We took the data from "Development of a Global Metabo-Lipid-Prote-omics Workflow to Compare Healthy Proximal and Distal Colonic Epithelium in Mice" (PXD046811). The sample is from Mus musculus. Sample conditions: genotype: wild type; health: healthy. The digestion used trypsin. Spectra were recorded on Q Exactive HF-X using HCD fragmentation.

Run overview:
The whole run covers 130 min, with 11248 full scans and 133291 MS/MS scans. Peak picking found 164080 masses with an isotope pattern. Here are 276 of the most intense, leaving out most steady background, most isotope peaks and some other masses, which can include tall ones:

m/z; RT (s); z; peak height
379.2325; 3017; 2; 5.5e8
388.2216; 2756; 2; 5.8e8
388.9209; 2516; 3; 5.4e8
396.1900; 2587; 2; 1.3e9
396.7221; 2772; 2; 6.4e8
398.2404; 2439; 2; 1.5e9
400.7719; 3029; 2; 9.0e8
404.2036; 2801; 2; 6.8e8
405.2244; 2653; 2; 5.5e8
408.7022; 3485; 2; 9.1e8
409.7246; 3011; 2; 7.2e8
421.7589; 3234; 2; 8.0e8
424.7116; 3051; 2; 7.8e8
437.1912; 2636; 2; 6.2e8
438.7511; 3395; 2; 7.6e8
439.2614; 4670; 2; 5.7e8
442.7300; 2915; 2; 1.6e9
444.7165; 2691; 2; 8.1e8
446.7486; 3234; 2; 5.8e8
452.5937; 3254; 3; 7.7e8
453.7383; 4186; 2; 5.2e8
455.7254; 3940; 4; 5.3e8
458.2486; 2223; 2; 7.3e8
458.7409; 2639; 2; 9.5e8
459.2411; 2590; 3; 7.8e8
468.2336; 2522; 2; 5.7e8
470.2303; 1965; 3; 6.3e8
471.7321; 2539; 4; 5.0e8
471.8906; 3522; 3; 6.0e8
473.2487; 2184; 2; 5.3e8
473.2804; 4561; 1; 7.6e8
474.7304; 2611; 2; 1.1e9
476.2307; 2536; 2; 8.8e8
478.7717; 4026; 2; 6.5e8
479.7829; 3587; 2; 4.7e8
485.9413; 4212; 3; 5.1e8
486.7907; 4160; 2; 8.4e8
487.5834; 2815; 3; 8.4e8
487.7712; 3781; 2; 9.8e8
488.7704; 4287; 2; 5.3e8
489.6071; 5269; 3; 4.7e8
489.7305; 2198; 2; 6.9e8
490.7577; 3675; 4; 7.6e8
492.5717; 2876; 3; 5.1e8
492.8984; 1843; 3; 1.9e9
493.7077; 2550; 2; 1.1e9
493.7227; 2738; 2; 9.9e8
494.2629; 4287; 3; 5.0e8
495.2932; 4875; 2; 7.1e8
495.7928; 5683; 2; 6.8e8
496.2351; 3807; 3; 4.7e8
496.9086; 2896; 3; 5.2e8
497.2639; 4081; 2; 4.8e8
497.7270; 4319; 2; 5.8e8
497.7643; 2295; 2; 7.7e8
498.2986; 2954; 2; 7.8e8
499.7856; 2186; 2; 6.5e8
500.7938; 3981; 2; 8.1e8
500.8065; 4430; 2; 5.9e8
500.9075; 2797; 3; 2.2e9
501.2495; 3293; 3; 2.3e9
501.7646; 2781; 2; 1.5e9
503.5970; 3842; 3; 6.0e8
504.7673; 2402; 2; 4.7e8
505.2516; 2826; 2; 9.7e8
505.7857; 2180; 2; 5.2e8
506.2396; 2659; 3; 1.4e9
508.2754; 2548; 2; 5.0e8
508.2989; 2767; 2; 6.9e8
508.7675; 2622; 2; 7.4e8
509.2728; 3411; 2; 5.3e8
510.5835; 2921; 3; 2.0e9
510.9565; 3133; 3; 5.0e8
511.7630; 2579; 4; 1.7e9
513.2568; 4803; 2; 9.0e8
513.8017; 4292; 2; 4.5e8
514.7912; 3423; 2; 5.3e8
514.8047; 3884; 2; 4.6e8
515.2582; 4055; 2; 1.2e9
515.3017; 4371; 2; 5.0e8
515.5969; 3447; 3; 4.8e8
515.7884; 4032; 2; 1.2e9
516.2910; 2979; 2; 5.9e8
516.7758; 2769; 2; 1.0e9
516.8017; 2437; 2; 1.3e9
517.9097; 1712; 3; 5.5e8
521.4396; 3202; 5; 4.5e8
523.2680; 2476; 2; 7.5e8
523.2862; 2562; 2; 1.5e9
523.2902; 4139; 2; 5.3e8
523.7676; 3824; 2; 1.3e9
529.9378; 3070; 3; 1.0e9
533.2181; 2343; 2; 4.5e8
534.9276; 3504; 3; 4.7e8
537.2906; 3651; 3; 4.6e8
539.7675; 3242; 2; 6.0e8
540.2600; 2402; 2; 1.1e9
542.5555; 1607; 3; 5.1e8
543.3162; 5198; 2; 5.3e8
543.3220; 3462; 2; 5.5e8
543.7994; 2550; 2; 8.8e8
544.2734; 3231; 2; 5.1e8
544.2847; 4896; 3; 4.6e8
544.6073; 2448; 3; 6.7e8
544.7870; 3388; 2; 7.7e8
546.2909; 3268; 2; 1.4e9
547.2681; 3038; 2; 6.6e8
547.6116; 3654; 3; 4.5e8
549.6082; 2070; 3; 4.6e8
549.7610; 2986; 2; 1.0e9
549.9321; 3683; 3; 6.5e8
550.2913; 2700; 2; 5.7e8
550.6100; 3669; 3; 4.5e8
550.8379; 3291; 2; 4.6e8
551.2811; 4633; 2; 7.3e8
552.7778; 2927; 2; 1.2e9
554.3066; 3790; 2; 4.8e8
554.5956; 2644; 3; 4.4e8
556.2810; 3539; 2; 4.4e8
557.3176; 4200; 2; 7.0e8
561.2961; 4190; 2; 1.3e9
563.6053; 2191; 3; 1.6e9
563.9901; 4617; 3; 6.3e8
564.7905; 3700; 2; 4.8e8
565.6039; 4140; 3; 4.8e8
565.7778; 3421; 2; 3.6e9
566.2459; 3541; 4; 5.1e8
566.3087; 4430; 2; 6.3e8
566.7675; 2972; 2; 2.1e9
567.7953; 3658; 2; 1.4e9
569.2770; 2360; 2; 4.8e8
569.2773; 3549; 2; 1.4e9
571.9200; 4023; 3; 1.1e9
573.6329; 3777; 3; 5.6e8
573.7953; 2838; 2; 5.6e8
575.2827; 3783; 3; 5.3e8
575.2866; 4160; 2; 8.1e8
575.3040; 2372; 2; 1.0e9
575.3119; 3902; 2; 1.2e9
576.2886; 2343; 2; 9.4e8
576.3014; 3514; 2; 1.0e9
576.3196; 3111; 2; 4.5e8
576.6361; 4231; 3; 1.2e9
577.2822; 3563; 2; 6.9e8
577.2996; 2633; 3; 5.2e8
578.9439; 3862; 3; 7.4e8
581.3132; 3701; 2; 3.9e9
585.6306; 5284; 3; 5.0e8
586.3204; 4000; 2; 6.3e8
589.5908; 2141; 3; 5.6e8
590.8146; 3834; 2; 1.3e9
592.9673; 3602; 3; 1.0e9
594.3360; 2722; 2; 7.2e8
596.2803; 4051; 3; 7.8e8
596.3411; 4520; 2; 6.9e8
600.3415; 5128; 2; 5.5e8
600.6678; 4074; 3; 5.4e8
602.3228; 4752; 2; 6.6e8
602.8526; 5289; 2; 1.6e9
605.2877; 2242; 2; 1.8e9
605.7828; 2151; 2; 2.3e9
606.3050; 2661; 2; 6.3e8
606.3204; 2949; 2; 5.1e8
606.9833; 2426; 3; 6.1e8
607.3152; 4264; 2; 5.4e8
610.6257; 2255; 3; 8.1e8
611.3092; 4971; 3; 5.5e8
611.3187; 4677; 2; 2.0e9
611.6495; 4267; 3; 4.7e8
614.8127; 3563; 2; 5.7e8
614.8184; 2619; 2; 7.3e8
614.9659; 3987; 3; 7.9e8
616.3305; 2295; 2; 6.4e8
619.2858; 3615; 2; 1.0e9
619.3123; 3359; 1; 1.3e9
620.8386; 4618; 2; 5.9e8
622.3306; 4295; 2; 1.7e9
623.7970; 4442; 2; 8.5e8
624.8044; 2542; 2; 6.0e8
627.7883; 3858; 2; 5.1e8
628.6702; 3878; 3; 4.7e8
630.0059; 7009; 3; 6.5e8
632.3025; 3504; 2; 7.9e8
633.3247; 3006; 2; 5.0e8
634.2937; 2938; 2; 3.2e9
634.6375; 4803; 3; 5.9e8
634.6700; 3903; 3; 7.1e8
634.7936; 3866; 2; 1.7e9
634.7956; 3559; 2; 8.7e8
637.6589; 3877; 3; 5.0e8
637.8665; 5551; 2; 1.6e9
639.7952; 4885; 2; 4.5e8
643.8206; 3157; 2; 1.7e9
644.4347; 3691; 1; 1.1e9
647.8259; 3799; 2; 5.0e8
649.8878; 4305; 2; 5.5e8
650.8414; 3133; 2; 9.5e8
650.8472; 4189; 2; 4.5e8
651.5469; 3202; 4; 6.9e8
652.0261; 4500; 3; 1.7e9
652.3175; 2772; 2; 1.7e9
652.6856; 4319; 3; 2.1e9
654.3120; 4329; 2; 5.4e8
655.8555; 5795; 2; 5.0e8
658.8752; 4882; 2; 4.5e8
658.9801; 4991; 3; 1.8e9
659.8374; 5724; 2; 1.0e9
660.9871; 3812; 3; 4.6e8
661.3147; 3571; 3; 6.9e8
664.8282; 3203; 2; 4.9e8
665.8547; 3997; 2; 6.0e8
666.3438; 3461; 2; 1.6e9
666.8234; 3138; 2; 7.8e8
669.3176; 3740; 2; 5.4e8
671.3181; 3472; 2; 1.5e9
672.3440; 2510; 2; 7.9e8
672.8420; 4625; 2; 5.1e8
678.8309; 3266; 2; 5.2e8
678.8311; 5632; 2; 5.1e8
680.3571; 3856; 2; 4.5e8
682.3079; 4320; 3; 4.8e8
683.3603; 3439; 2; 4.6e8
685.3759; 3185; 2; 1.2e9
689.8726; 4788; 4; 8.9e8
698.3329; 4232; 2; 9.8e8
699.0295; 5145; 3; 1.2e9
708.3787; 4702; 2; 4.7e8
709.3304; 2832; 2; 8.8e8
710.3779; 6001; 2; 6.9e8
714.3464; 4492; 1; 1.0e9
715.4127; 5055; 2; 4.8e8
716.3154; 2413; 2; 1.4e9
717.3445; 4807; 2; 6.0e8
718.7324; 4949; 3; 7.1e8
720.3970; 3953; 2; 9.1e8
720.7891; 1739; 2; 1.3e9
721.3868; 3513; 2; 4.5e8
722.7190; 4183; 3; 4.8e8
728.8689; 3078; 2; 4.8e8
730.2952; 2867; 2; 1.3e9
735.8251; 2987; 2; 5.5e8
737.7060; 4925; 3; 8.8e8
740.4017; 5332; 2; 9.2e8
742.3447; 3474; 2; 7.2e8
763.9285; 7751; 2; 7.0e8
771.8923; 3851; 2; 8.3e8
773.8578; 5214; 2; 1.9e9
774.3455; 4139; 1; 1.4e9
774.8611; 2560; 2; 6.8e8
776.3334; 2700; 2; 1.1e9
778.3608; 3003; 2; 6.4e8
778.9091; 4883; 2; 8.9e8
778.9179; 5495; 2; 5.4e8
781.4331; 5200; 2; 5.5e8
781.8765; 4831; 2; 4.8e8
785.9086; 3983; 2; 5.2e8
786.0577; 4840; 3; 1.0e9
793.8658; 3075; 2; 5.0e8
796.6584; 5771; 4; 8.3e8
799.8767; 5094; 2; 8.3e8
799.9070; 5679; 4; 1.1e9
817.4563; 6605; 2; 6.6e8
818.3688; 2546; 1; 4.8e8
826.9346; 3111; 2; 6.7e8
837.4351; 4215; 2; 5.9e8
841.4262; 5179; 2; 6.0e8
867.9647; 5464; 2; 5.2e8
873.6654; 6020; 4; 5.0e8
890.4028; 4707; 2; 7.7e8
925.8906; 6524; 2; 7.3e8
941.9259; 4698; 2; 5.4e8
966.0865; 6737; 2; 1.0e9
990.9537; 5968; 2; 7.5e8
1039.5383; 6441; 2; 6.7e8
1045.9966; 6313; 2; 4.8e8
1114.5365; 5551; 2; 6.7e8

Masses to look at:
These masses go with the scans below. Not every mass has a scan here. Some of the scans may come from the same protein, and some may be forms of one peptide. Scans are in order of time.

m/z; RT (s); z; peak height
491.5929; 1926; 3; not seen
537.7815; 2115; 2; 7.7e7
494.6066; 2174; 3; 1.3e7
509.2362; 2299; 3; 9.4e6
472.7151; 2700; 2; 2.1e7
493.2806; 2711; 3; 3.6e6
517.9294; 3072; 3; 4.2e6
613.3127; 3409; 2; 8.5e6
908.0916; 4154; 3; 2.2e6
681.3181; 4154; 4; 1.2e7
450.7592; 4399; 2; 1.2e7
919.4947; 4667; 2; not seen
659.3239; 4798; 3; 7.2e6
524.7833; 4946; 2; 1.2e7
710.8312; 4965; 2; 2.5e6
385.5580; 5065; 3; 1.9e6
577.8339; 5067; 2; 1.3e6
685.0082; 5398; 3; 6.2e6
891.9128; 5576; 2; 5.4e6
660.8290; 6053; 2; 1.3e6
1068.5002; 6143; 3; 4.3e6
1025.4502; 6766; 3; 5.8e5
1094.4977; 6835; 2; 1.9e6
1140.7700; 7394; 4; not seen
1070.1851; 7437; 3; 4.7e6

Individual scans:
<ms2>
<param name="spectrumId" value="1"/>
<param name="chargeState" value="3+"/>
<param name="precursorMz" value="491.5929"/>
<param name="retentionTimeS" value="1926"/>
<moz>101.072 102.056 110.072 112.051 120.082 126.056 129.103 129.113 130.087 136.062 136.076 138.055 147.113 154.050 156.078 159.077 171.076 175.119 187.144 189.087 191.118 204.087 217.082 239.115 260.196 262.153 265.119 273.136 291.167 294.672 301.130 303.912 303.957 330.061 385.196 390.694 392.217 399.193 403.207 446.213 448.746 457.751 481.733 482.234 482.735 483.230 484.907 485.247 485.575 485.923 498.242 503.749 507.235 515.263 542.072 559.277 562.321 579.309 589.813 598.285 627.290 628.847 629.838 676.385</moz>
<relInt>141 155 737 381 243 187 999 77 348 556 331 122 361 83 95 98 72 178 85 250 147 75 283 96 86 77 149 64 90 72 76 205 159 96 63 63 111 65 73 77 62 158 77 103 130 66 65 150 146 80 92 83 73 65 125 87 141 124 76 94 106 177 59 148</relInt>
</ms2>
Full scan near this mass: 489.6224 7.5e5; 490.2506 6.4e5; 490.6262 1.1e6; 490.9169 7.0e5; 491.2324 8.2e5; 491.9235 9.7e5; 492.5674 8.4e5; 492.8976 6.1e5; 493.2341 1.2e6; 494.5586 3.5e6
Candidate peptides:
1. SEVKDTHSEVTLK 99%
Interpreted peaks: 102.056: immonium E, 110.072: immonium H, 129.103: y1-18, 130.087: y1-17, 147.113: y1, 189.087: a2, 217.082: b2, 260.196: y2, 399.193: b7^2, 448.746: y8-18^2, 457.751: y8^2, 482.234: internal-KDTH, 485.923: parent-17^3, 507.235: b9^2, 515.263: y9^2, 559.277: b5, 579.309: y10^2, 598.285: b11-18^2, 628.847: y11^2, 676.385: y6

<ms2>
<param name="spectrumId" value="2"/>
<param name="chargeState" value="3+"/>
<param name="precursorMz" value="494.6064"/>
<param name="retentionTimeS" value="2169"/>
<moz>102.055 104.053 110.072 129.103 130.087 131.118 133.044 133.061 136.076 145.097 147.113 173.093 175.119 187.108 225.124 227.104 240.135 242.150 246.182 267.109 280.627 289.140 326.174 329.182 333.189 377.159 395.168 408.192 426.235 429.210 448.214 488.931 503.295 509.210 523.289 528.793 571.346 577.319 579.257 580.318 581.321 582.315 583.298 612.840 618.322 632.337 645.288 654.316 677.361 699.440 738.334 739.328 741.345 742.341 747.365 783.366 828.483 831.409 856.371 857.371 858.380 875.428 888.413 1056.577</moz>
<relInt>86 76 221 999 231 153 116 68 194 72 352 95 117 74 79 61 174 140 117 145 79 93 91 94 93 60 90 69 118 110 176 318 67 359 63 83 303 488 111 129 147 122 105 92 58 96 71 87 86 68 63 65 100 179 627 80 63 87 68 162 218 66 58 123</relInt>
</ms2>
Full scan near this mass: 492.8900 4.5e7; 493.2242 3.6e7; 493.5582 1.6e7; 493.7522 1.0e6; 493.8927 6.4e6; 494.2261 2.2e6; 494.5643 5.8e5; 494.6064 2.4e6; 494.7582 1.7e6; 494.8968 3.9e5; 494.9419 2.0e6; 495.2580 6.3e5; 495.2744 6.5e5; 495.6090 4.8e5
Candidate peptides:
1. KEAPPMEKPEVVK 99%
Interpreted peaks: 102.055: immonium E, 104.053: immonium M, 129.103: y1-18, 130.087: y1-17, 147.113: y1, 240.135: b2-18, 246.182: y2, 326.174: internal-PEV, 329.182: b3, 426.235: b4, 488.931: parent-17^3, 523.289: b5, 528.793: y9^2, 571.346: y5, 577.319: y10^2, 612.840: y11^2, 677.361: y12^2, 699.440: y6, 783.366: b7, 828.483: y7, 1056.577: y9

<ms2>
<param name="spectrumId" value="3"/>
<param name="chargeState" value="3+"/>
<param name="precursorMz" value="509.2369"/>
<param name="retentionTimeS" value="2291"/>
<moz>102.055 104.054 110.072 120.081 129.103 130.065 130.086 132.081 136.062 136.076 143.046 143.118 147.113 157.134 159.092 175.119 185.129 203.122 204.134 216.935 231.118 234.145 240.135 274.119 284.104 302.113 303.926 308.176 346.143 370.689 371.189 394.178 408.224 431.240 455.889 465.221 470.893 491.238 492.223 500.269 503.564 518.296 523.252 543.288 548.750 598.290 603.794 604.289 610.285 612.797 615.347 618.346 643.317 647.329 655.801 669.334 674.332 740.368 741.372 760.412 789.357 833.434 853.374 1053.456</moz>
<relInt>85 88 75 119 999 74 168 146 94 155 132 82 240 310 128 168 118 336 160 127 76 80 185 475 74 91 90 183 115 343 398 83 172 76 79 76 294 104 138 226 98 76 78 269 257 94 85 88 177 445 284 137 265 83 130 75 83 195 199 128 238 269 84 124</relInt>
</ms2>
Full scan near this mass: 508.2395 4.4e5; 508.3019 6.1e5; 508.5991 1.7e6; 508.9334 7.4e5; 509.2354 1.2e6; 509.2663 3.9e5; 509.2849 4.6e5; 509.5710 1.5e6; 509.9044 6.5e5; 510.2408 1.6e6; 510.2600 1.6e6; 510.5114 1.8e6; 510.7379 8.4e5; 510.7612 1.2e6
Candidate peptides:
1. DWKDKDQSDGFGK 99%
Interpreted peaks: 120.081: immonium F, 129.103: y1-18, 130.086: y1-17, 147.113: y1, 159.092: immonium W, 204.134: y2, 274.119: a2, 284.104: b2-18, 302.113: b2, 408.224: y4, 470.893: y12^3, 491.238: y9^2, 503.564: parent-17^3, 523.252: y5, 548.750: y10^2, 603.794: y11-18^2, 604.289: y11-17^2, 610.285: y6, 612.797: y11^2, 853.374: y8

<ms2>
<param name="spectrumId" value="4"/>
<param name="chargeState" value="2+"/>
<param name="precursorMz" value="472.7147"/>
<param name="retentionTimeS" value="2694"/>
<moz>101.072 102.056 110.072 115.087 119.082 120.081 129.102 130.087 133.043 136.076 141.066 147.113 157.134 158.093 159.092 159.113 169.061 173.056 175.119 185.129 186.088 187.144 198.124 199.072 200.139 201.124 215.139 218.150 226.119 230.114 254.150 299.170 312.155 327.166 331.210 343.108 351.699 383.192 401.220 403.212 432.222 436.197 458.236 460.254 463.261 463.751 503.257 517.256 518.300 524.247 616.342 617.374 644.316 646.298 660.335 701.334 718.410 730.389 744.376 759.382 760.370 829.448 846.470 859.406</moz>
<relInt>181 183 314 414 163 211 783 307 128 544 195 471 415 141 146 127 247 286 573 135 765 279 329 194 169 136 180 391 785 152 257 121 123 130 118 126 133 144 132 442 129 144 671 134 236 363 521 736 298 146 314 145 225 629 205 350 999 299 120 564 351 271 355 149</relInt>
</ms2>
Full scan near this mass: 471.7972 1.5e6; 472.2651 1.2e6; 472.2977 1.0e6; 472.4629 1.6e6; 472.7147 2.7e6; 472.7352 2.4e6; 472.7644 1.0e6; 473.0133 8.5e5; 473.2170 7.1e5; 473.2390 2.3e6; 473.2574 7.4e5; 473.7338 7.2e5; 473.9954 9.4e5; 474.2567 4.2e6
Candidate peptides:
1. GDAGWADPR 90%
Interpreted peaks: 158.093: y1-17, 159.092: immonium W, 173.056: b2, 175.119: y1, 458.236: y4, 644.316: y5, 701.334: y6
Apparently also in the isolation window: ITQAC[+57.0215]MEGHDFHEGVR/4 at m/z 472.46, with 215.139: b2, 331.210: y3, 460.254: y4, 744.376: y6, 859.406: y7

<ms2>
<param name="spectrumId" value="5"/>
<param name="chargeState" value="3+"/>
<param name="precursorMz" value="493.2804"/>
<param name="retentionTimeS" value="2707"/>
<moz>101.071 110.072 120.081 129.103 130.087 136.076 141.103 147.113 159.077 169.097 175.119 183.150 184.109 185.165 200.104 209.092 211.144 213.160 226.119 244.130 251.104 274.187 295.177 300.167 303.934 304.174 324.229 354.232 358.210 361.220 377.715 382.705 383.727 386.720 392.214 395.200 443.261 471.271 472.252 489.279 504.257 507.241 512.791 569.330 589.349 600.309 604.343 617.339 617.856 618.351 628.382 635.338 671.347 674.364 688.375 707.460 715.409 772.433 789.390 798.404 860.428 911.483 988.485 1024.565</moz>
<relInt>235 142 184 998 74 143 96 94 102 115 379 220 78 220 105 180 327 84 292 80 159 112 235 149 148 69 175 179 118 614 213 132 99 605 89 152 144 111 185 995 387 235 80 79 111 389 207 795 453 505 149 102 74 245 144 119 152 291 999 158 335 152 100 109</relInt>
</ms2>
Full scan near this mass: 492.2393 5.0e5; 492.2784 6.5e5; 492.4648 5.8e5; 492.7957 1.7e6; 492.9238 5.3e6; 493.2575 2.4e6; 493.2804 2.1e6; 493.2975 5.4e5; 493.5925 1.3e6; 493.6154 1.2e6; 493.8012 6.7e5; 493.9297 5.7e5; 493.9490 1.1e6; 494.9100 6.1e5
Candidate peptides:
1. DKPLIIYKN[+0.9840]GTSK 90%
Interpreted peaks: 129.103: y1-18, 130.087: y1-17, 136.076: immonium Y, 147.113: y1, 226.119: b2-18, 244.130: b2, 392.214: y4, 507.241: y5, 512.791: y9^2, 569.330: y10^2, 617.856: y11^2, 635.338: y6, 798.404: y7, 911.483: y8, 1024.565: y9

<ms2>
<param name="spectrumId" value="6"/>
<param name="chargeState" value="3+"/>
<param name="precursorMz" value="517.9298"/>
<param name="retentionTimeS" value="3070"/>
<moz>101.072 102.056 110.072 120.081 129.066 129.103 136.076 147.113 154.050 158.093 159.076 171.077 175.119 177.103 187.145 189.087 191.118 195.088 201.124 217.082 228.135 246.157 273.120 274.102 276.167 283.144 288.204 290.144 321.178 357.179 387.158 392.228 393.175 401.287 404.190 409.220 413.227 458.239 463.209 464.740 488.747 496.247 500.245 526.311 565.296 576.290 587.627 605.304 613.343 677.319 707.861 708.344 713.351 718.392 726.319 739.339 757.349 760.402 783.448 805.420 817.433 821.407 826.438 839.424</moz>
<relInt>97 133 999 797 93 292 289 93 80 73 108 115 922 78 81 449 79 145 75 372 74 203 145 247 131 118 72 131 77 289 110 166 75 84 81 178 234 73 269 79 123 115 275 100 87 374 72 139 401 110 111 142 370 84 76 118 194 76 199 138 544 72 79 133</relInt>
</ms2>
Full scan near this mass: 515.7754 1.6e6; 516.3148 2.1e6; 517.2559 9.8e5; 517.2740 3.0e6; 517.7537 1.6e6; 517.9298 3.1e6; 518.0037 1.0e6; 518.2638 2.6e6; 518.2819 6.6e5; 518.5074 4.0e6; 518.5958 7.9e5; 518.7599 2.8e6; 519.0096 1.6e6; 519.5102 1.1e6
Candidate peptides:
1. HGLDTTTLHIC[+57.0215]QR 99%
Interpreted peaks: 101.072: immonium Q, 110.072: immonium H, 158.093: y1-17, 175.119: y1, 195.088: b2, 357.179: y5^2, 463.209: y3, 488.747: b9^2, 565.296: y9^2, 576.290: y4, 707.861: y12^2, 713.351: y5, 826.438: y6, 839.424: b8

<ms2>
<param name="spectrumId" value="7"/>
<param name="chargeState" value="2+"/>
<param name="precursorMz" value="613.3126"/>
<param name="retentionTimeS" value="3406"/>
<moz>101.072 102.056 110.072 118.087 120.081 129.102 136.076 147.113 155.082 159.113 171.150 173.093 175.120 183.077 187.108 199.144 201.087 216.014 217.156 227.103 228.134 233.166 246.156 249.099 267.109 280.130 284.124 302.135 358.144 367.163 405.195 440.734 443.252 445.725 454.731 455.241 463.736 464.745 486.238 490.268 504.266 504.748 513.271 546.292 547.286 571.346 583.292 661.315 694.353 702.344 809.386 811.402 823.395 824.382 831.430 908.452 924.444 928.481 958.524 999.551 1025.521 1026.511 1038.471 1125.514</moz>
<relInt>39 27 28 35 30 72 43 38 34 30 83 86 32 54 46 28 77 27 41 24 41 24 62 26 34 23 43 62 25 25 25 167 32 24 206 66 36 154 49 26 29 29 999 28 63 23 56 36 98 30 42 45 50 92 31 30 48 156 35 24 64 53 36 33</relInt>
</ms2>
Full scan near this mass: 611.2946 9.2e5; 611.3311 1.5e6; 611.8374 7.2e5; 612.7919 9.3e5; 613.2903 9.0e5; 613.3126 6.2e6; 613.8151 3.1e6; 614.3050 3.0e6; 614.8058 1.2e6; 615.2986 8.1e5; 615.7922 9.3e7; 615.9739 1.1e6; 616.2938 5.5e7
Candidate peptides:
1. EAPPMEKPEVV 99%
Interpreted peaks: 102.056: a1, 118.087: y1, 173.093: a2, 183.077: b2-18, 199.144: y2-18, 201.087: b2, 217.156: y2, 227.103: internal-PE, 280.130: b3-18, 358.144: internal-PME, 443.252: y4, 464.745: y8^2, 486.238: internal-PMEK, 504.266: y9-18^2, 513.271: y9^2, 571.346: y5, 583.292: internal-PPMEK, 831.430: y7, 928.481: y8

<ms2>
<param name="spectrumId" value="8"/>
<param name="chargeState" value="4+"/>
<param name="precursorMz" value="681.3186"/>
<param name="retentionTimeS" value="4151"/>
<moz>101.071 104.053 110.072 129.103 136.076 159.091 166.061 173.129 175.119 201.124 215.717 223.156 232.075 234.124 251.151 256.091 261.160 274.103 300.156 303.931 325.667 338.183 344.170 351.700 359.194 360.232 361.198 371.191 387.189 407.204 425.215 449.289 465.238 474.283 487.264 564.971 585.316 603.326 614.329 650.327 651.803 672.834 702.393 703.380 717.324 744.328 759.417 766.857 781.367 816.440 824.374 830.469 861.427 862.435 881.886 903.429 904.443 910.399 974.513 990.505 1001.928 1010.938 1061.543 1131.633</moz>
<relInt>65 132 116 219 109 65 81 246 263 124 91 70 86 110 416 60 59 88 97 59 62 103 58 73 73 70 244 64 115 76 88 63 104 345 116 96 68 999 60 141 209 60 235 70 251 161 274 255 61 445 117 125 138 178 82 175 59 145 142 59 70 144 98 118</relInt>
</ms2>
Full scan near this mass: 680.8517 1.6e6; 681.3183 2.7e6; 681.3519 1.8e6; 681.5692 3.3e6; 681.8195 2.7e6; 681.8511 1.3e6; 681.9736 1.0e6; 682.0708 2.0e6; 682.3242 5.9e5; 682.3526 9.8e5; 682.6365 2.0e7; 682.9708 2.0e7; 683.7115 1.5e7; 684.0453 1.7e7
Candidate peptides:
1. LHSSPQMAAQHNMVDDGSGGVEIWR 99%
Interpreted peaks: 101.071: immonium Q, 104.053: immonium M, 110.072: immonium H, 159.091: immonium W, 175.119: y1, 223.156: a2, 251.151: b2, 325.667: b6^2, 338.183: b3, 344.170: y2-17, 351.700: y5^2, 361.198: y2, 407.204: b4-18, 425.215: b4, 474.283: y3, 585.316: y4-18, 603.326: y4, 650.327: b6, 651.803: b12^2, 702.393: y5, 717.324: b13^2, 759.417: y6, 766.857: b14^2, 781.367: b7, 816.440: y7, 824.374: b15^2, 881.886: b16^2, 910.399: b17^2, 1001.928: b20-18^2, 1010.938: b20^2

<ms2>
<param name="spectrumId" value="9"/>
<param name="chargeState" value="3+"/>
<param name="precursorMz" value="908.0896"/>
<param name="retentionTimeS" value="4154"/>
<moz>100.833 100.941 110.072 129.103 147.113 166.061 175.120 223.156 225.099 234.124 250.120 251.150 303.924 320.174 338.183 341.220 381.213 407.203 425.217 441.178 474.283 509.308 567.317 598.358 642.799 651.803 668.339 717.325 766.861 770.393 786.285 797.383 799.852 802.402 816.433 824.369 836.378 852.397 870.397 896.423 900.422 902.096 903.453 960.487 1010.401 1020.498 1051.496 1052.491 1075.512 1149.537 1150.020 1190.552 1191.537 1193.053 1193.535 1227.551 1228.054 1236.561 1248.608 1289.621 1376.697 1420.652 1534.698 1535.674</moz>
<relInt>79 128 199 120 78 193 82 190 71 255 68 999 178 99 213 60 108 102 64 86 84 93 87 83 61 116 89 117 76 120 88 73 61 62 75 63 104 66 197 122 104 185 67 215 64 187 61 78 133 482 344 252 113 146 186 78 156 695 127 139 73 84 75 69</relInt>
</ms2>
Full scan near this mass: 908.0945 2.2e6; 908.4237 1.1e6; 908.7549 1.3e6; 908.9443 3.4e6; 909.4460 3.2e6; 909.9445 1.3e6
Same neutral mass as scan 8, at another charge and at about the same time. Shared peaks include scan 8's b4, b12^2, b13^2, b14^2, b15^2, y1, y3 and y7.
Candidate peptides:
1. LHSSPQMAAQHNMVDDGSGGVEIWR 99%
Interpreted peaks: 110.072: immonium H, 175.120: y1, 223.156: a2, 225.099: internal-HS, 251.150: b2, 320.174: b3-18, 338.183: b3, 407.203: b4-18, 425.217: b4, 474.283: y3, 642.799: b12-18^2, 651.803: b12^2, 717.325: b13^2, 766.861: b14^2, 816.433: y7, 824.369: b15^2, 836.378: y15^2, 852.397: b8, 870.397: y24^3, 900.422: y16^2, 902.096: parent-18^3, 903.453: y8, 960.487: y9, 1051.496: b10, 1052.491: b10 isotope, 1075.512: y10, 1149.537: y21^2, 1190.552: y11, 1193.053: y22^2, 1227.551: y23-18^2, 1228.054: y23-17^2, 1236.561: y23^2, 1289.621: y12, 1420.652: y13, 1534.698: y14
Apparently also in the isolation window: NYYKVEPLNFEGSEK/2 at m/z 908.94, with 147.113: y1, 441.178: b3, 668.339: b5, 797.383: b6, 1020.498: y9, 1248.608: y11

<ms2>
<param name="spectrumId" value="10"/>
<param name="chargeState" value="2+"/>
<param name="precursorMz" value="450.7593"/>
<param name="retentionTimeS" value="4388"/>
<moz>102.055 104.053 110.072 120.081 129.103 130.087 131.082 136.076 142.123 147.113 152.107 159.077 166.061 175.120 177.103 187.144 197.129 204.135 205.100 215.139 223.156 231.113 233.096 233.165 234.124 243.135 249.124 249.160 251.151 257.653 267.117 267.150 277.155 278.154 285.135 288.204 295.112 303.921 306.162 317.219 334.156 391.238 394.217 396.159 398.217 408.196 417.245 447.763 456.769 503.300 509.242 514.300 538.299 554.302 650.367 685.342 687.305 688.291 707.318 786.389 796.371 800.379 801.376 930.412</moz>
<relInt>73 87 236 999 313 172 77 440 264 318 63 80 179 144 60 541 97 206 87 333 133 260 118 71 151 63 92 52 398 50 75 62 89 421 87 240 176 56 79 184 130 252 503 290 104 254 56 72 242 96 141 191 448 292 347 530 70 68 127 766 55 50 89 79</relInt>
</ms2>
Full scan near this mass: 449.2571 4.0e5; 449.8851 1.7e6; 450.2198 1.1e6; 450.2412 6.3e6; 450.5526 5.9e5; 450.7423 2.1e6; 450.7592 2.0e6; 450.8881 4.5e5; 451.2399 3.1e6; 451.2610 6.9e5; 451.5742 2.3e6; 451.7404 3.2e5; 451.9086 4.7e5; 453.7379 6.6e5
Candidate peptides:
1. LHFWLGK 95%
2. IHFWIGK 5%
The I/L forms fit the peaks equally well.
Interpreted peaks for the leading candidate: 110.072: immonium H, 120.081: immonium F, 129.103: y1-18, 130.087: y1-17, 147.113: y1, 204.135: y2, 223.156: a2, 251.151: b2, 317.219: y3, 394.217: y6^2, 398.217: b3, 503.300: y4, 650.367: y5
Apparently also in the isolation window: ITMYLMK/2 at m/z 450.24, with 215.139: b2, 278.154: y2, 391.238: y3, 509.242: b4, 554.302: y4, 685.342: y5, 786.389: y6

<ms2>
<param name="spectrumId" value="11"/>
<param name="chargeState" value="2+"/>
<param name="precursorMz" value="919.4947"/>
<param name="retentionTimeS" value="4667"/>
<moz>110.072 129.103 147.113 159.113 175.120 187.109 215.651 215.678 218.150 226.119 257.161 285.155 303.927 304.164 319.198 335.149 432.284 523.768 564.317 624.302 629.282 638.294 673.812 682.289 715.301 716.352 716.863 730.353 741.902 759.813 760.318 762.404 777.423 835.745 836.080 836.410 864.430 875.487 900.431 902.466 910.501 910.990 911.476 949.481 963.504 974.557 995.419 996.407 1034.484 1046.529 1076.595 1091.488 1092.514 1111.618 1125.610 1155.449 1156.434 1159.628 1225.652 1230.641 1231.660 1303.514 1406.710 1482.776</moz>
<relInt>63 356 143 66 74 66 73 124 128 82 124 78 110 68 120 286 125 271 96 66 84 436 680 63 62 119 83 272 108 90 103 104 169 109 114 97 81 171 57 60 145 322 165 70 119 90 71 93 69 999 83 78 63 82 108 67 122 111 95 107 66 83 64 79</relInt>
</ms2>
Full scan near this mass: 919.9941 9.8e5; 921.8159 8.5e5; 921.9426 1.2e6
Candidate peptides:
1. AGGVASGLNHVLTNDLTAK 99%
Interpreted peaks: 110.072: immonium H, 129.103: y1-18, 147.113: y1, 218.150: y2, 257.161: a4, 285.155: b4, 319.198: y3, 432.284: y4, 741.902: y14^2, 762.404: y7, 777.423: y15^2, 864.430: b10, 875.487: y8, 910.501: parent-18^2, 910.990: parent-17^2, 963.504: b11, 974.557: y9, 1076.595: b12, 1111.618: y10, 1159.628: b13-18, 1225.652: y11, 1406.710: b15, 1482.776: y14

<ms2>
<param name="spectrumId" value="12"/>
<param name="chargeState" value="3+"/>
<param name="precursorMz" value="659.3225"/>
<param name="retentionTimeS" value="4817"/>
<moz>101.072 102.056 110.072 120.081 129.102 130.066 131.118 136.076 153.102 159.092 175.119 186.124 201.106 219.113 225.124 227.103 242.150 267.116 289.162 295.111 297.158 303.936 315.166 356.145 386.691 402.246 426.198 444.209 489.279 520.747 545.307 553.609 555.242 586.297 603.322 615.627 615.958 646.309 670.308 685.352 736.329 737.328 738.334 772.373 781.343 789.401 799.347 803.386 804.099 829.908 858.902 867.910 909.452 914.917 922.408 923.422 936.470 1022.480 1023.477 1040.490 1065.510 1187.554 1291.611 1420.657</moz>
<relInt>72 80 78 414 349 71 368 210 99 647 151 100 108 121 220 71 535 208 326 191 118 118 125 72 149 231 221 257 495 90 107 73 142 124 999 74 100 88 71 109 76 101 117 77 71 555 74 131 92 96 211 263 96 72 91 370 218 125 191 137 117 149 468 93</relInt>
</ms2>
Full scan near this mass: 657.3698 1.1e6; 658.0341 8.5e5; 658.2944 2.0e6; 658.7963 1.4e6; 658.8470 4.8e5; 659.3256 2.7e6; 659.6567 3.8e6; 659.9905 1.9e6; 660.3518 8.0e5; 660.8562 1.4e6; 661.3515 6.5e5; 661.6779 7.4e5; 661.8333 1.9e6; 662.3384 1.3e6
Candidate peptides:
1. IQEGKEPEEFWNSLGGR 99%
Interpreted peaks: 101.072: immonium Q, 102.056: immonium E, 120.081: immonium F, 159.092: immonium W, 175.119: y1, 186.124: internal-GK, 225.124: b2-17, 227.103: internal-EP, 242.150: b2, 289.162: y3, 297.158: internal-EGK-18, 315.166: internal-EGK, 356.145: internal-EPE, 386.691: y7-17^2, 402.246: y4, 444.209: internal-EGKE, 489.279: y5, 520.747: b9^2, 586.297: y6-17, 603.322: y6, 646.309: y11^2, 685.352: b6, 772.373: y7-17, 789.401: y7, 803.386: y14^2, 858.902: y15-18^2, 867.910: y15^2, 923.422: y16-17^2, 936.470: y8, 1022.480: b9-18, 1040.490: b9, 1065.510: y9, 1187.554: b10, 1291.611: y11, 1420.657: y12

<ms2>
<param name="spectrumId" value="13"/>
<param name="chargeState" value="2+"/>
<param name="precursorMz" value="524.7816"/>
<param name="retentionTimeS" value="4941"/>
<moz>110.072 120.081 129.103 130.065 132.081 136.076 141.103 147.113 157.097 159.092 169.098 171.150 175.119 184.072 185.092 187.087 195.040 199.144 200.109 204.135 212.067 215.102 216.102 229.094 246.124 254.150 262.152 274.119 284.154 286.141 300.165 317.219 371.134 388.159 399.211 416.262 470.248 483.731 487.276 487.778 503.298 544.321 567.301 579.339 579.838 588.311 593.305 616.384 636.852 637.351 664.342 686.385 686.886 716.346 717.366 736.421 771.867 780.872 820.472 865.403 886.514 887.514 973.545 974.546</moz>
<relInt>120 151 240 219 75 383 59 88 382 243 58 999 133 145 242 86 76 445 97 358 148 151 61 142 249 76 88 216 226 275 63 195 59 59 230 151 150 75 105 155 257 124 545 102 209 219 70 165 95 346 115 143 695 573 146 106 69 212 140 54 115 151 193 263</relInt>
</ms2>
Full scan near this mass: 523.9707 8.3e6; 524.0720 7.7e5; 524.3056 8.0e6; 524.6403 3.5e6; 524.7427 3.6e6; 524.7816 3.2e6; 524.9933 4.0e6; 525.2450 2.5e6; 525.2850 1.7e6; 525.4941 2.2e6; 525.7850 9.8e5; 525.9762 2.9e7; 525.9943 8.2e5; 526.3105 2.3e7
Candidate peptides:
1. NNGFIWIGK 90%
Interpreted peaks: 120.081: immonium F, 129.103: y1-18, 147.113: y1, 159.092: immonium W, 204.135: y2, 212.067: b2-17, 229.094: b2, 317.219: y3, 503.298: y4, 616.384: y5, 820.472: y7
Apparently also in the isolation window: VVVDALSGLKGDLAGR/3 at m/z 523.97, with 175.119: y1, 199.144: b2, 416.262: y4, 588.311: y6, 886.514: y9, 973.545: y10

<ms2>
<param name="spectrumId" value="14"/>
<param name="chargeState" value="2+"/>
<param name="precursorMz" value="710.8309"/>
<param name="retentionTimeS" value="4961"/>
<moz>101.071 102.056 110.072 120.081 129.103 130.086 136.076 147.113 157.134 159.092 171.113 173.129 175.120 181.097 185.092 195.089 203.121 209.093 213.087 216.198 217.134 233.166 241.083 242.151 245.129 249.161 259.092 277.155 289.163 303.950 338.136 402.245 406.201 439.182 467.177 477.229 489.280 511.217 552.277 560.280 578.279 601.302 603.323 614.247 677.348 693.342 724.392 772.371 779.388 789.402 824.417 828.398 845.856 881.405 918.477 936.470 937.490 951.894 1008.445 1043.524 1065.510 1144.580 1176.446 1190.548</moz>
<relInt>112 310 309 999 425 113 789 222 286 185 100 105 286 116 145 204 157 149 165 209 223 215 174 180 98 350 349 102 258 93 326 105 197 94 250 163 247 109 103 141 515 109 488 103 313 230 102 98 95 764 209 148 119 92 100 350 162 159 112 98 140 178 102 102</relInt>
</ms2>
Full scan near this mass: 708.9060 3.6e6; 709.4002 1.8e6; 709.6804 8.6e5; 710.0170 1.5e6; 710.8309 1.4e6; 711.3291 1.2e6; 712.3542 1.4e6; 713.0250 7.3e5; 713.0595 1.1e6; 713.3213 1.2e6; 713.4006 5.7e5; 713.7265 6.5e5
Relative to scan 12, this peptide measures about 555.30 Da lighter. Recurring here: that scan's y1, y3, y4, y5, y6, y7, y8 and y9.
Candidate peptides:
1. EPEEFWNSLGGR 99%
Interpreted peaks: 102.056: a1, 120.081: immonium F, 159.092: immonium W, 175.120: y1, 209.093: b2-18, 289.163: y3, 338.136: b3-18, 402.245: y4, 467.177: b4-18, 489.280: y5, 603.323: y6, 614.247: b5-18, 772.371: y7-17, 789.402: y7, 936.470: y8, 1065.510: y9

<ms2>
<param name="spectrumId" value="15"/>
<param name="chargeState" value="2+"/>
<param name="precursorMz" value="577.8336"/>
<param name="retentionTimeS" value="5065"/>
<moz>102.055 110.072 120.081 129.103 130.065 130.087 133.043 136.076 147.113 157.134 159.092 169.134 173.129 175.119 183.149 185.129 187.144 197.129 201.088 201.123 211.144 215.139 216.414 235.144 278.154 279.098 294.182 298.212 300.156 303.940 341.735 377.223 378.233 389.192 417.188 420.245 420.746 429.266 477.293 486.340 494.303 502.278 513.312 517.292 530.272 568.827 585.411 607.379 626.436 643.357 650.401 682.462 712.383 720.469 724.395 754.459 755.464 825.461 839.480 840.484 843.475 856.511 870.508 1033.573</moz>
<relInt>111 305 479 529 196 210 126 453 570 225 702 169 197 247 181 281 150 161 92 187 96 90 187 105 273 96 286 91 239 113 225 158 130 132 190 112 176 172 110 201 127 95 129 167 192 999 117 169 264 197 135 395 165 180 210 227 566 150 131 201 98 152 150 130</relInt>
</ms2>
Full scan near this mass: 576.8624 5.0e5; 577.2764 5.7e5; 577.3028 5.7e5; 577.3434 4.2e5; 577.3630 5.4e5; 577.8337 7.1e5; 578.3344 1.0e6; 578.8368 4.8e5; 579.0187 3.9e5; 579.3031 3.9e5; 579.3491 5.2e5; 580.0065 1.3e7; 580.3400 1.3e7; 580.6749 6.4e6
Candidate peptides:
1. EPAHLLSLFK 99%
Interpreted peaks: 102.055: a1, 110.072: immonium H, 120.081: immonium F, 129.103: y1-18, 130.087: y1-17, 147.113: y1, 294.182: y2, 417.188: b4-18, 429.266: y7^2, 494.303: y4, 513.312: y9^2, 530.272: b5-18, 568.827: parent-18^2, 607.379: y5, 643.357: b6-18, 720.469: y6, 843.475: b8-18

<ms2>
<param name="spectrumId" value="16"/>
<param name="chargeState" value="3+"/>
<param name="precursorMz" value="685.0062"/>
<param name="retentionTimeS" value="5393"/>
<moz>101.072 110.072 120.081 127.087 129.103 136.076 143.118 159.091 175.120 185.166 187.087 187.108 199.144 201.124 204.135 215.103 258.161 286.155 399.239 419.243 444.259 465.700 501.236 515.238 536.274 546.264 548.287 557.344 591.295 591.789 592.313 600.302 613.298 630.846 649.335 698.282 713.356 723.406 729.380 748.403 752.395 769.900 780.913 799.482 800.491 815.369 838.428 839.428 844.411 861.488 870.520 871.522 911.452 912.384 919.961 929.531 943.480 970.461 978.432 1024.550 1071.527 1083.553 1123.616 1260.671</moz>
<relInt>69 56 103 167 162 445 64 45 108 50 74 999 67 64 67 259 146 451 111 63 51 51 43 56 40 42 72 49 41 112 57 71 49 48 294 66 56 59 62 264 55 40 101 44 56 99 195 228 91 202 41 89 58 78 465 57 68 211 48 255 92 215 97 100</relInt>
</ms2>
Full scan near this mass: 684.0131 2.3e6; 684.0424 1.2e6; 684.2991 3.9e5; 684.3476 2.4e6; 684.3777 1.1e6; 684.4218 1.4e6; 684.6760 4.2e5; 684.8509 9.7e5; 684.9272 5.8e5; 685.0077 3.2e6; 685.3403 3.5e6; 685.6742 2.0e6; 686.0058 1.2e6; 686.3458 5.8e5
Candidate peptides:
1. DVYDDGKHVYLVTELMR 99%
Interpreted peaks: 110.072: immonium H, 136.076: immonium Y, 175.120: y1, 187.108: a2, 201.124: internal-VT, 215.103: b2, 419.243: y3, 465.700: b8^2, 515.238: b9^2, 548.287: y4, 630.846: y10^2, 649.335: y5, 723.406: y12^2, 748.403: y6, 780.913: y13^2, 838.428: y14^2, 861.488: y7, 911.452: y15-17^2, 912.384: b8-18, 919.961: y15^2, 1024.550: y8, 1123.616: y9, 1260.671: y10

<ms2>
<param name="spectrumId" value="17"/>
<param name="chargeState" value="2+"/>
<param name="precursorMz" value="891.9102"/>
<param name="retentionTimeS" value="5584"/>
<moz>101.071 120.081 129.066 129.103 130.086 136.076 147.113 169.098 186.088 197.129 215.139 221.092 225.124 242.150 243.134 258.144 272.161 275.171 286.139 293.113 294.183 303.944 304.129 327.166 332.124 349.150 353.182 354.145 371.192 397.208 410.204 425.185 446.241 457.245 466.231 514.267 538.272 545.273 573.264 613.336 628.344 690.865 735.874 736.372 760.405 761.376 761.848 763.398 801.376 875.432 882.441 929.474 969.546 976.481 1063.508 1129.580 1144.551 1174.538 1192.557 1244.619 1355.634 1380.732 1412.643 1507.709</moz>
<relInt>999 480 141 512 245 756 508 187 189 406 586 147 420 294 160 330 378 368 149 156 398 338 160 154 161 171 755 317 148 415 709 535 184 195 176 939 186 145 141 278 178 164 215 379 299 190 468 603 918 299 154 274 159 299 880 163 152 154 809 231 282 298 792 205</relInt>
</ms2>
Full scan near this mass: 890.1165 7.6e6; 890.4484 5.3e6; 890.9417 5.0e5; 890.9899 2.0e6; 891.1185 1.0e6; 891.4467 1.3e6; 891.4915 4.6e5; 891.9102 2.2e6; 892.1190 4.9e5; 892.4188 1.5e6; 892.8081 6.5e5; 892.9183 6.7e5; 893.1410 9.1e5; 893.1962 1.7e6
Candidate peptides:
1. ELQGYESTDFVGYFK 90%
Interpreted peaks: 101.071: immonium Q, 120.081: immonium F, 129.103: y1-18, 130.086: y1-17, 136.076: immonium Y, 147.113: y1, 186.088: internal-QG, 215.139: a2, 221.092: internal-GY, 225.124: b2-18, 242.150: internal-LQ, 243.134: b2, 293.113: internal-YE, 294.183: y2, 349.150: internal-QGY, 353.182: b3-18, 371.192: b3, 410.204: b4-18, 457.245: y3, 514.267: y4, 573.264: b5-18, 613.336: y5, 760.405: y6, 761.848: y13-18^2, 875.432: y7, 976.481: y8, 1063.508: y9, 1174.538: y10-18, 1192.557: y10, 1412.643: y12

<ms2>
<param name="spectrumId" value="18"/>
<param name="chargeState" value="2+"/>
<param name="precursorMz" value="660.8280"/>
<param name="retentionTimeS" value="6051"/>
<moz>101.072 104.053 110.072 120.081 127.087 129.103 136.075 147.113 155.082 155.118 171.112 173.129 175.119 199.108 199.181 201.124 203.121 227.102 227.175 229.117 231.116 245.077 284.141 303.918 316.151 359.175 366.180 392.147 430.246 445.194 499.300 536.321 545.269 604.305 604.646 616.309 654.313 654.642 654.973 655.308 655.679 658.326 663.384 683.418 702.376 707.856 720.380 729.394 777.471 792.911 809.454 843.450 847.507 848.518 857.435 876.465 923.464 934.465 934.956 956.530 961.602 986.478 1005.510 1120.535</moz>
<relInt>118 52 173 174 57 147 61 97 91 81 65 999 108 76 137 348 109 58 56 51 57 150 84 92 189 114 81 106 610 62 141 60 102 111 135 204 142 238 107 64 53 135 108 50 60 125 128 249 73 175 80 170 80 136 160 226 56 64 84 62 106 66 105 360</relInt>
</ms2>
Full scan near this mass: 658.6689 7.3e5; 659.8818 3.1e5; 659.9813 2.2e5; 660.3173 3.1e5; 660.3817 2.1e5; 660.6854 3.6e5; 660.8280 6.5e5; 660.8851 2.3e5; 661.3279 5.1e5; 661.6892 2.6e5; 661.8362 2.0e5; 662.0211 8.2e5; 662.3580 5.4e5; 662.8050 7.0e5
Candidate peptides:
1. SLDEFLADPWK 99%
Interpreted peaks: 120.081: immonium F, 129.103: y1-18, 147.113: y1, 173.129: a2, 201.124: b2, 229.117: internal-LD, 245.077: internal-DE, 284.141: internal-PW, 316.151: b3, 392.147: internal-DEF, 430.246: y3, 445.194: b4, 545.269: y4, 616.309: y5, 729.394: y6, 876.465: y7, 1005.510: y8, 1120.535: y9

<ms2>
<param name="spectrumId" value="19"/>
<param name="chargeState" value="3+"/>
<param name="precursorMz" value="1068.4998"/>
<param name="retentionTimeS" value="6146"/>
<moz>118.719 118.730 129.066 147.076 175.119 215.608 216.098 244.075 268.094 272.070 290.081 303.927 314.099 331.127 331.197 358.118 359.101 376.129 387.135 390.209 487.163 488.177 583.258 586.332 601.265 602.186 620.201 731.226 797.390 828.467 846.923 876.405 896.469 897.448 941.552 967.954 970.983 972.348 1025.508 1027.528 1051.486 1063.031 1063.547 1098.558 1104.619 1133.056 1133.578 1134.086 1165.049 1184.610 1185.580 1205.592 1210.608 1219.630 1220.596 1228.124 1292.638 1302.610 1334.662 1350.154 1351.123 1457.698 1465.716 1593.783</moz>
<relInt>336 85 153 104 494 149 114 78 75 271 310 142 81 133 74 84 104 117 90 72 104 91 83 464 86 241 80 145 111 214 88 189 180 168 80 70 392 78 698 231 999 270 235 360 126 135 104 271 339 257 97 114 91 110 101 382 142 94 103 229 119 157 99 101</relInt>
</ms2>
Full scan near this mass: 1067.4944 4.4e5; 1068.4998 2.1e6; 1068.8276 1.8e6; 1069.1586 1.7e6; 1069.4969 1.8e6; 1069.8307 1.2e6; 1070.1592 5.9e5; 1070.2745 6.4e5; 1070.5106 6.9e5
Candidate peptides:
1. EC[+57.0215]SQDESTAAAIFTVQMDDYLGGKPVQSR 90%
Interpreted peaks: 175.119: y1, 216.098: internal-SQ, 272.070: b2-18, 290.081: b2, 331.127: internal-SQD, 358.118: internal-C[+57.0215]SQ-18, 359.101: b3-18, 376.129: internal-C[+57.0215]SQ, 390.209: y3, 487.163: b4-18, 586.332: y5, 602.186: b5-18, 620.201: b5, 731.226: b6-18, 797.390: y14^2, 828.467: y8, 846.923: y15^2, 897.448: y16^2, 941.552: y9, 970.983: y17^2, 1027.528: y18^2, 1063.031: y19^2, 1098.558: y20^2, 1104.619: y10, 1134.086: y21^2, 1184.610: y22^2, 1219.630: y11, 1228.124: y23^2, 1292.638: y24^2, 1334.662: y12, 1350.154: y25^2, 1457.698: y27^2, 1465.716: y13, 1593.783: y14

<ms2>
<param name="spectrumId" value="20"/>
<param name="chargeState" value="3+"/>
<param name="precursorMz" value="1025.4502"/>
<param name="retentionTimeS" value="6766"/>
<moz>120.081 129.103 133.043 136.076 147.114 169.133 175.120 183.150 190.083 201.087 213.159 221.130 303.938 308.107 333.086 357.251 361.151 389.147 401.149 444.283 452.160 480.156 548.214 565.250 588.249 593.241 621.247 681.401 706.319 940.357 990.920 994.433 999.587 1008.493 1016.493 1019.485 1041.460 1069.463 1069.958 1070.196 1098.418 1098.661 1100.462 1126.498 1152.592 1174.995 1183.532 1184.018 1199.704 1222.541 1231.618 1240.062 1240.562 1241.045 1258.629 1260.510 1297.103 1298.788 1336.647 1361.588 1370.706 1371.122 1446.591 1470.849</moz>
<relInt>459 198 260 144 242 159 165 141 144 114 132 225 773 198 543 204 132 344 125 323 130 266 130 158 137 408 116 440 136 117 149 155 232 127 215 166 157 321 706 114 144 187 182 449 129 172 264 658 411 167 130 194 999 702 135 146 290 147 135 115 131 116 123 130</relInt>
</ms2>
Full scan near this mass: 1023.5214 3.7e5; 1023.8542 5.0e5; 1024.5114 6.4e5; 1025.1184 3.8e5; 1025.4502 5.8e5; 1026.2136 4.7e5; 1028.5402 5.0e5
Candidate peptides:
1. GDC[+57.0215]FIIDLGTEIYQ[+0.9840]WC[+57.0215]GSSC[+57.0215]NKYER via the M+2 peak 90%
Interpreted peaks: 120.081: immonium F, 133.043: immonium C(cam), 136.076: immonium Y, 175.120: y1, 333.086: b3, 452.160: a4, 480.156: b4, 565.250: a5, 593.241: b5, 706.319: b6, 990.920: y15^2, 1069.958: y17^2, 1100.462: y9, 1126.498: y18^2, 1174.995: y19-18^2, 1184.018: y19^2, 1240.562: y20^2, 1260.510: y10, 1297.103: y21^2, 1446.591: y11

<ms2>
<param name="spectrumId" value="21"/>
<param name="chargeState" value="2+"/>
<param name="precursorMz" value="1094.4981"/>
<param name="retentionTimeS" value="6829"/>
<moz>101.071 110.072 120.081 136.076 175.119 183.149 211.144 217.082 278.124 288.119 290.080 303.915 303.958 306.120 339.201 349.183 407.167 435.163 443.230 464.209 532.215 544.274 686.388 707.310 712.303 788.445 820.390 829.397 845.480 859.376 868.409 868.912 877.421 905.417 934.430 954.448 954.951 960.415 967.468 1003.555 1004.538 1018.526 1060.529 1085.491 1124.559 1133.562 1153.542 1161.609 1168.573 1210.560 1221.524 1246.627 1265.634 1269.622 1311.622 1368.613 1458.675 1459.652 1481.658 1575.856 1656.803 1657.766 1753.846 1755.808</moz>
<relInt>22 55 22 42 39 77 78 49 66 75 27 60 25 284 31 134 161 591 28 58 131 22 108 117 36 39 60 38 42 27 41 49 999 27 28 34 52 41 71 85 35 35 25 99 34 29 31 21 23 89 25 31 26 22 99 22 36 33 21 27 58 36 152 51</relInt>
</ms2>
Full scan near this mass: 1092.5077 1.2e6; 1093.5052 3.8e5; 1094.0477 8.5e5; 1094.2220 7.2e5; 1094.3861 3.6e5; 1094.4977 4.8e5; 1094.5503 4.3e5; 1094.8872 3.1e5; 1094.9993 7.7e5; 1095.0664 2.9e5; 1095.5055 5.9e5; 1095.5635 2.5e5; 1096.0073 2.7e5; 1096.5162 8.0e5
Candidate peptides:
1. [-17.0265]-QGHEPPTFTGWFLGWDSSR 99%
Interpreted peaks: 101.071: immonium Q, 110.072: immonium H, 120.081: immonium F, 175.119: y1, 278.124: a3, 306.120: b3, 349.183: y3, 407.167: a4, 435.163: b4, 443.230: internal-PPTF, 464.209: y4, 532.215: b5, 544.274: internal-PPTFT, 707.310: y6, 712.303: b7-18, 820.390: y7, 859.376: b8-18, 868.409: y15-18^2, 868.912: y15-17^2, 877.421: y15^2, 960.415: b9-18, 967.468: y8, 1085.491: parent-18^2, 1153.542: y9, 1210.560: y10, 1221.524: b11, 1311.622: y11, 1368.613: b12, 1458.675: y12, 1481.658: b13, 1656.803: y14, 1753.846: y15

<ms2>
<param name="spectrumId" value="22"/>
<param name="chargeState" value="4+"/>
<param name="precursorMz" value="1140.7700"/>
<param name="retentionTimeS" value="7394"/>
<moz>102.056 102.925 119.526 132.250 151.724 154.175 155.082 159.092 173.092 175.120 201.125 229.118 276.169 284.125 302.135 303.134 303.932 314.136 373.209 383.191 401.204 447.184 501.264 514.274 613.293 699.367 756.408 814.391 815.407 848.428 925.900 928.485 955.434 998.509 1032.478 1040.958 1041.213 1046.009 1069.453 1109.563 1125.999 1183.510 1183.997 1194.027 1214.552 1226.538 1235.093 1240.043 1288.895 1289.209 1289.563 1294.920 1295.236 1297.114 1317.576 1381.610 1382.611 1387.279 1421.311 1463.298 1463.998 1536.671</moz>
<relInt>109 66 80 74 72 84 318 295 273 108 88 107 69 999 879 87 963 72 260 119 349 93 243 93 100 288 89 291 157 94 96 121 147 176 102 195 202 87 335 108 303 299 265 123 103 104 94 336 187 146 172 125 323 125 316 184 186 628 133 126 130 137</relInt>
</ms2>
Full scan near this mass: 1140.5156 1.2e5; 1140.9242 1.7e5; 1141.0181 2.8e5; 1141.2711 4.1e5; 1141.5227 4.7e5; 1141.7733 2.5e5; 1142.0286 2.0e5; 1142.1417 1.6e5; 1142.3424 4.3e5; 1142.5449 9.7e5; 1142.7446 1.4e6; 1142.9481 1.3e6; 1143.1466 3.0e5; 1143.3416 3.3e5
Candidate peptides:
1. ATEVPLSWESFNKGDC[+57.0215]FIIDLGTEIYQWC[+57.0215]GSSC[+57.0215]NKYER 90%
Interpreted peaks: 102.056: immonium E, 155.082: b2-18, 159.092: immonium W, 173.092: b2, 175.120: y1, 229.118: internal-EV, 284.125: b3-18, 302.135: b3, 373.209: a4, 383.191: b4-18, 401.204: b4, 613.293: internal-PLSWE, 925.900: y14^2, 1032.478: b18-18^2, 1040.958: y16^2, 1069.453: y17^2, 1125.999: y18^2, 1183.510: y19^2, 1240.043: y20^2, 1387.279: y34^3

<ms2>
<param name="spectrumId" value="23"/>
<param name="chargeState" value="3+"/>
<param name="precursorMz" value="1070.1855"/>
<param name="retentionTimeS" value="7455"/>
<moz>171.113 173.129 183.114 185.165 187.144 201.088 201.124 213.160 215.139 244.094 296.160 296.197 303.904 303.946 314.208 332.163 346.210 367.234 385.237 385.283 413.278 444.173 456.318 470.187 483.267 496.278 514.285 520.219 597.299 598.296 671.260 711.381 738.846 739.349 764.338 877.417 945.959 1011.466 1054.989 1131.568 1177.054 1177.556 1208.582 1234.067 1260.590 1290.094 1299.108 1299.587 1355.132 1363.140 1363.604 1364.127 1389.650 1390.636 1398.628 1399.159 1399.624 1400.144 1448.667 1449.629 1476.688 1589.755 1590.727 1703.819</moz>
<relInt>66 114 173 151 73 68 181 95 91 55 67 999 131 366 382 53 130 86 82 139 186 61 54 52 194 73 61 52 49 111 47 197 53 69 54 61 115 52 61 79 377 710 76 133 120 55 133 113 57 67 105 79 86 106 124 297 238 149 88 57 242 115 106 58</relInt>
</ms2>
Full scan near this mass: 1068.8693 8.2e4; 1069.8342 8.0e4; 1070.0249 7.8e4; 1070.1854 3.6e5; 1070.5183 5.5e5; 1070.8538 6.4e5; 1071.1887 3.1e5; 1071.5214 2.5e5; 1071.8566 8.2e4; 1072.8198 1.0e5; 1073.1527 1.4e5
Candidate peptides:
1. VTLVAEENPFSMGMLLSEEC[+57.0215]FILDHGAAK 99%
Interpreted peaks: 171.113: internal-VA, 173.129: a2, 183.114: b2-18, 185.165: internal-LV-28, 187.144: internal-TL-28, 201.088: internal-AE, 201.124: b2, 213.160: internal-LV, 215.139: internal-TL, 244.094: internal-EN, 296.197: b3-18, 314.208: b3, 332.163: internal-PFS, 346.210: y4, 385.283: a4, 413.278: b4, 444.173: internal-AEEN, 470.187: internal-EENP, 483.267: y5, 520.219: internal-PFSMG, 598.296: y6, 711.381: y7, 738.846: y13^2, 739.349: y13^2 isotope, 945.959: y17^2, 1011.466: y18^2, 1054.989: y19^2, 1131.568: y10, 1177.054: y21^2, 1177.556: y21^2 isotope, 1234.067: y22^2, 1260.590: y11, 1290.094: y23-17^2, 1363.140: y24^2, 1389.650: y12, 1398.628: y25^2, 1476.688: y13, 1589.755: y14

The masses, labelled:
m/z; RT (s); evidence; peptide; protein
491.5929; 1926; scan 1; SEVKDTHSEVTLK; Ikbip
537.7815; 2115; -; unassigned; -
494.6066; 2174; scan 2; KEAPPMEKPEVVK; Rps15
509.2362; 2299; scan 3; DWKDKDQSDGFGK; Scin
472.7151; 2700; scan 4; GDAGWADPR; Ikbip
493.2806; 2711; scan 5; DKPLIIYKN[+0.9840]GTSK; Scin
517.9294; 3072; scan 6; HGLDTTTLHIC[+57.0215]QR; Gal3st2
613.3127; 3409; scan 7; EAPPMEKPEVV; Rps15
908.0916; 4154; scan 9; LHSSPQMAAQHNMVDDGSGGVEIWR; Scin
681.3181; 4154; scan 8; LHSSPQMAAQHNMVDDGSGGVEIWR; Scin
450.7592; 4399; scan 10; LHFWLGK; Scin (or a close relative)
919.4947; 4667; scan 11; AGGVASGLNHVLTNDLTAK; Scin
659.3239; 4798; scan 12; IQEGKEPEEFWNSLGGR; Scin
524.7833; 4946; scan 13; NNGFIWIGK; Scin
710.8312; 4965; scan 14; EPEEFWNSLGGR; Scin
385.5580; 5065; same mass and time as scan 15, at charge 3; EPAHLLSLFK; Scin
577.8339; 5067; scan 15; EPAHLLSLFK; Scin
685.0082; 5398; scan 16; DVYDDGKHVYLVTELMR; Rps6ka1
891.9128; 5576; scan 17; ELQGYESTDFVGYFK; Scin
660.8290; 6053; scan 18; SLDEFLADPWK; Gal3st2
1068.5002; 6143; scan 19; EC[+57.0215]SQDESTAAAIFTVQMDDYLGGKPVQSR; Scin
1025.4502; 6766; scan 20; GDC[+57.0215]FIIDLGTEIYQ[+0.9840]WC[+57.0215]GSSC[+57.0215]NKYER via the M+2 peak; Scin
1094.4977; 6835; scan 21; [-17.0265]-QGHEPPTFTGWFLGWDSSR; Scin
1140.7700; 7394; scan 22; ATEVPLSWESFNKGDC[+57.0215]FIIDLGTEIYQWC[+57.0215]GSSC[+57.0215]NKYER; Scin
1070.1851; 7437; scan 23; VTLVAEENPFSMGMLLSEEC[+57.0215]FILDHGAAK; Scin

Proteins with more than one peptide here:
- Scans 1 and 4: 2 peptides of Inhibitor of nuclear factor kappa-B kinase-interacting protein (Ikbip, Q9DBZ1). These scans cover residues 33-41 and 172-184 of its 373 residues.
- Scans 2 and 7: 2 peptides of Small ribosomal subunit protein uS19 (Rps15, P62843). These scans cover residues 65-77 of its 145 residues.
- Scans 3, 5, 8, 9, 10, 11, 12, 13, 14, 15, 17, 19, 20, 21, 22 and 23: 15 peptides of Scinderin (Scin, Q60604). These scans cover residues 62-112, 119-137, 150-187, 263-291, 346-358, 378-402, 478-500, 548-556, 580-596 and 696-714 of its 715 residues. 1 of the peptides could also come from a close relative.
- Scans 6 and 18: 2 peptides of Galactose-3-O-sulfotransferase 2 (Gal3st2, Q6XQH0). These scans cover residues 163-173 and 352-364 of its 394 residues.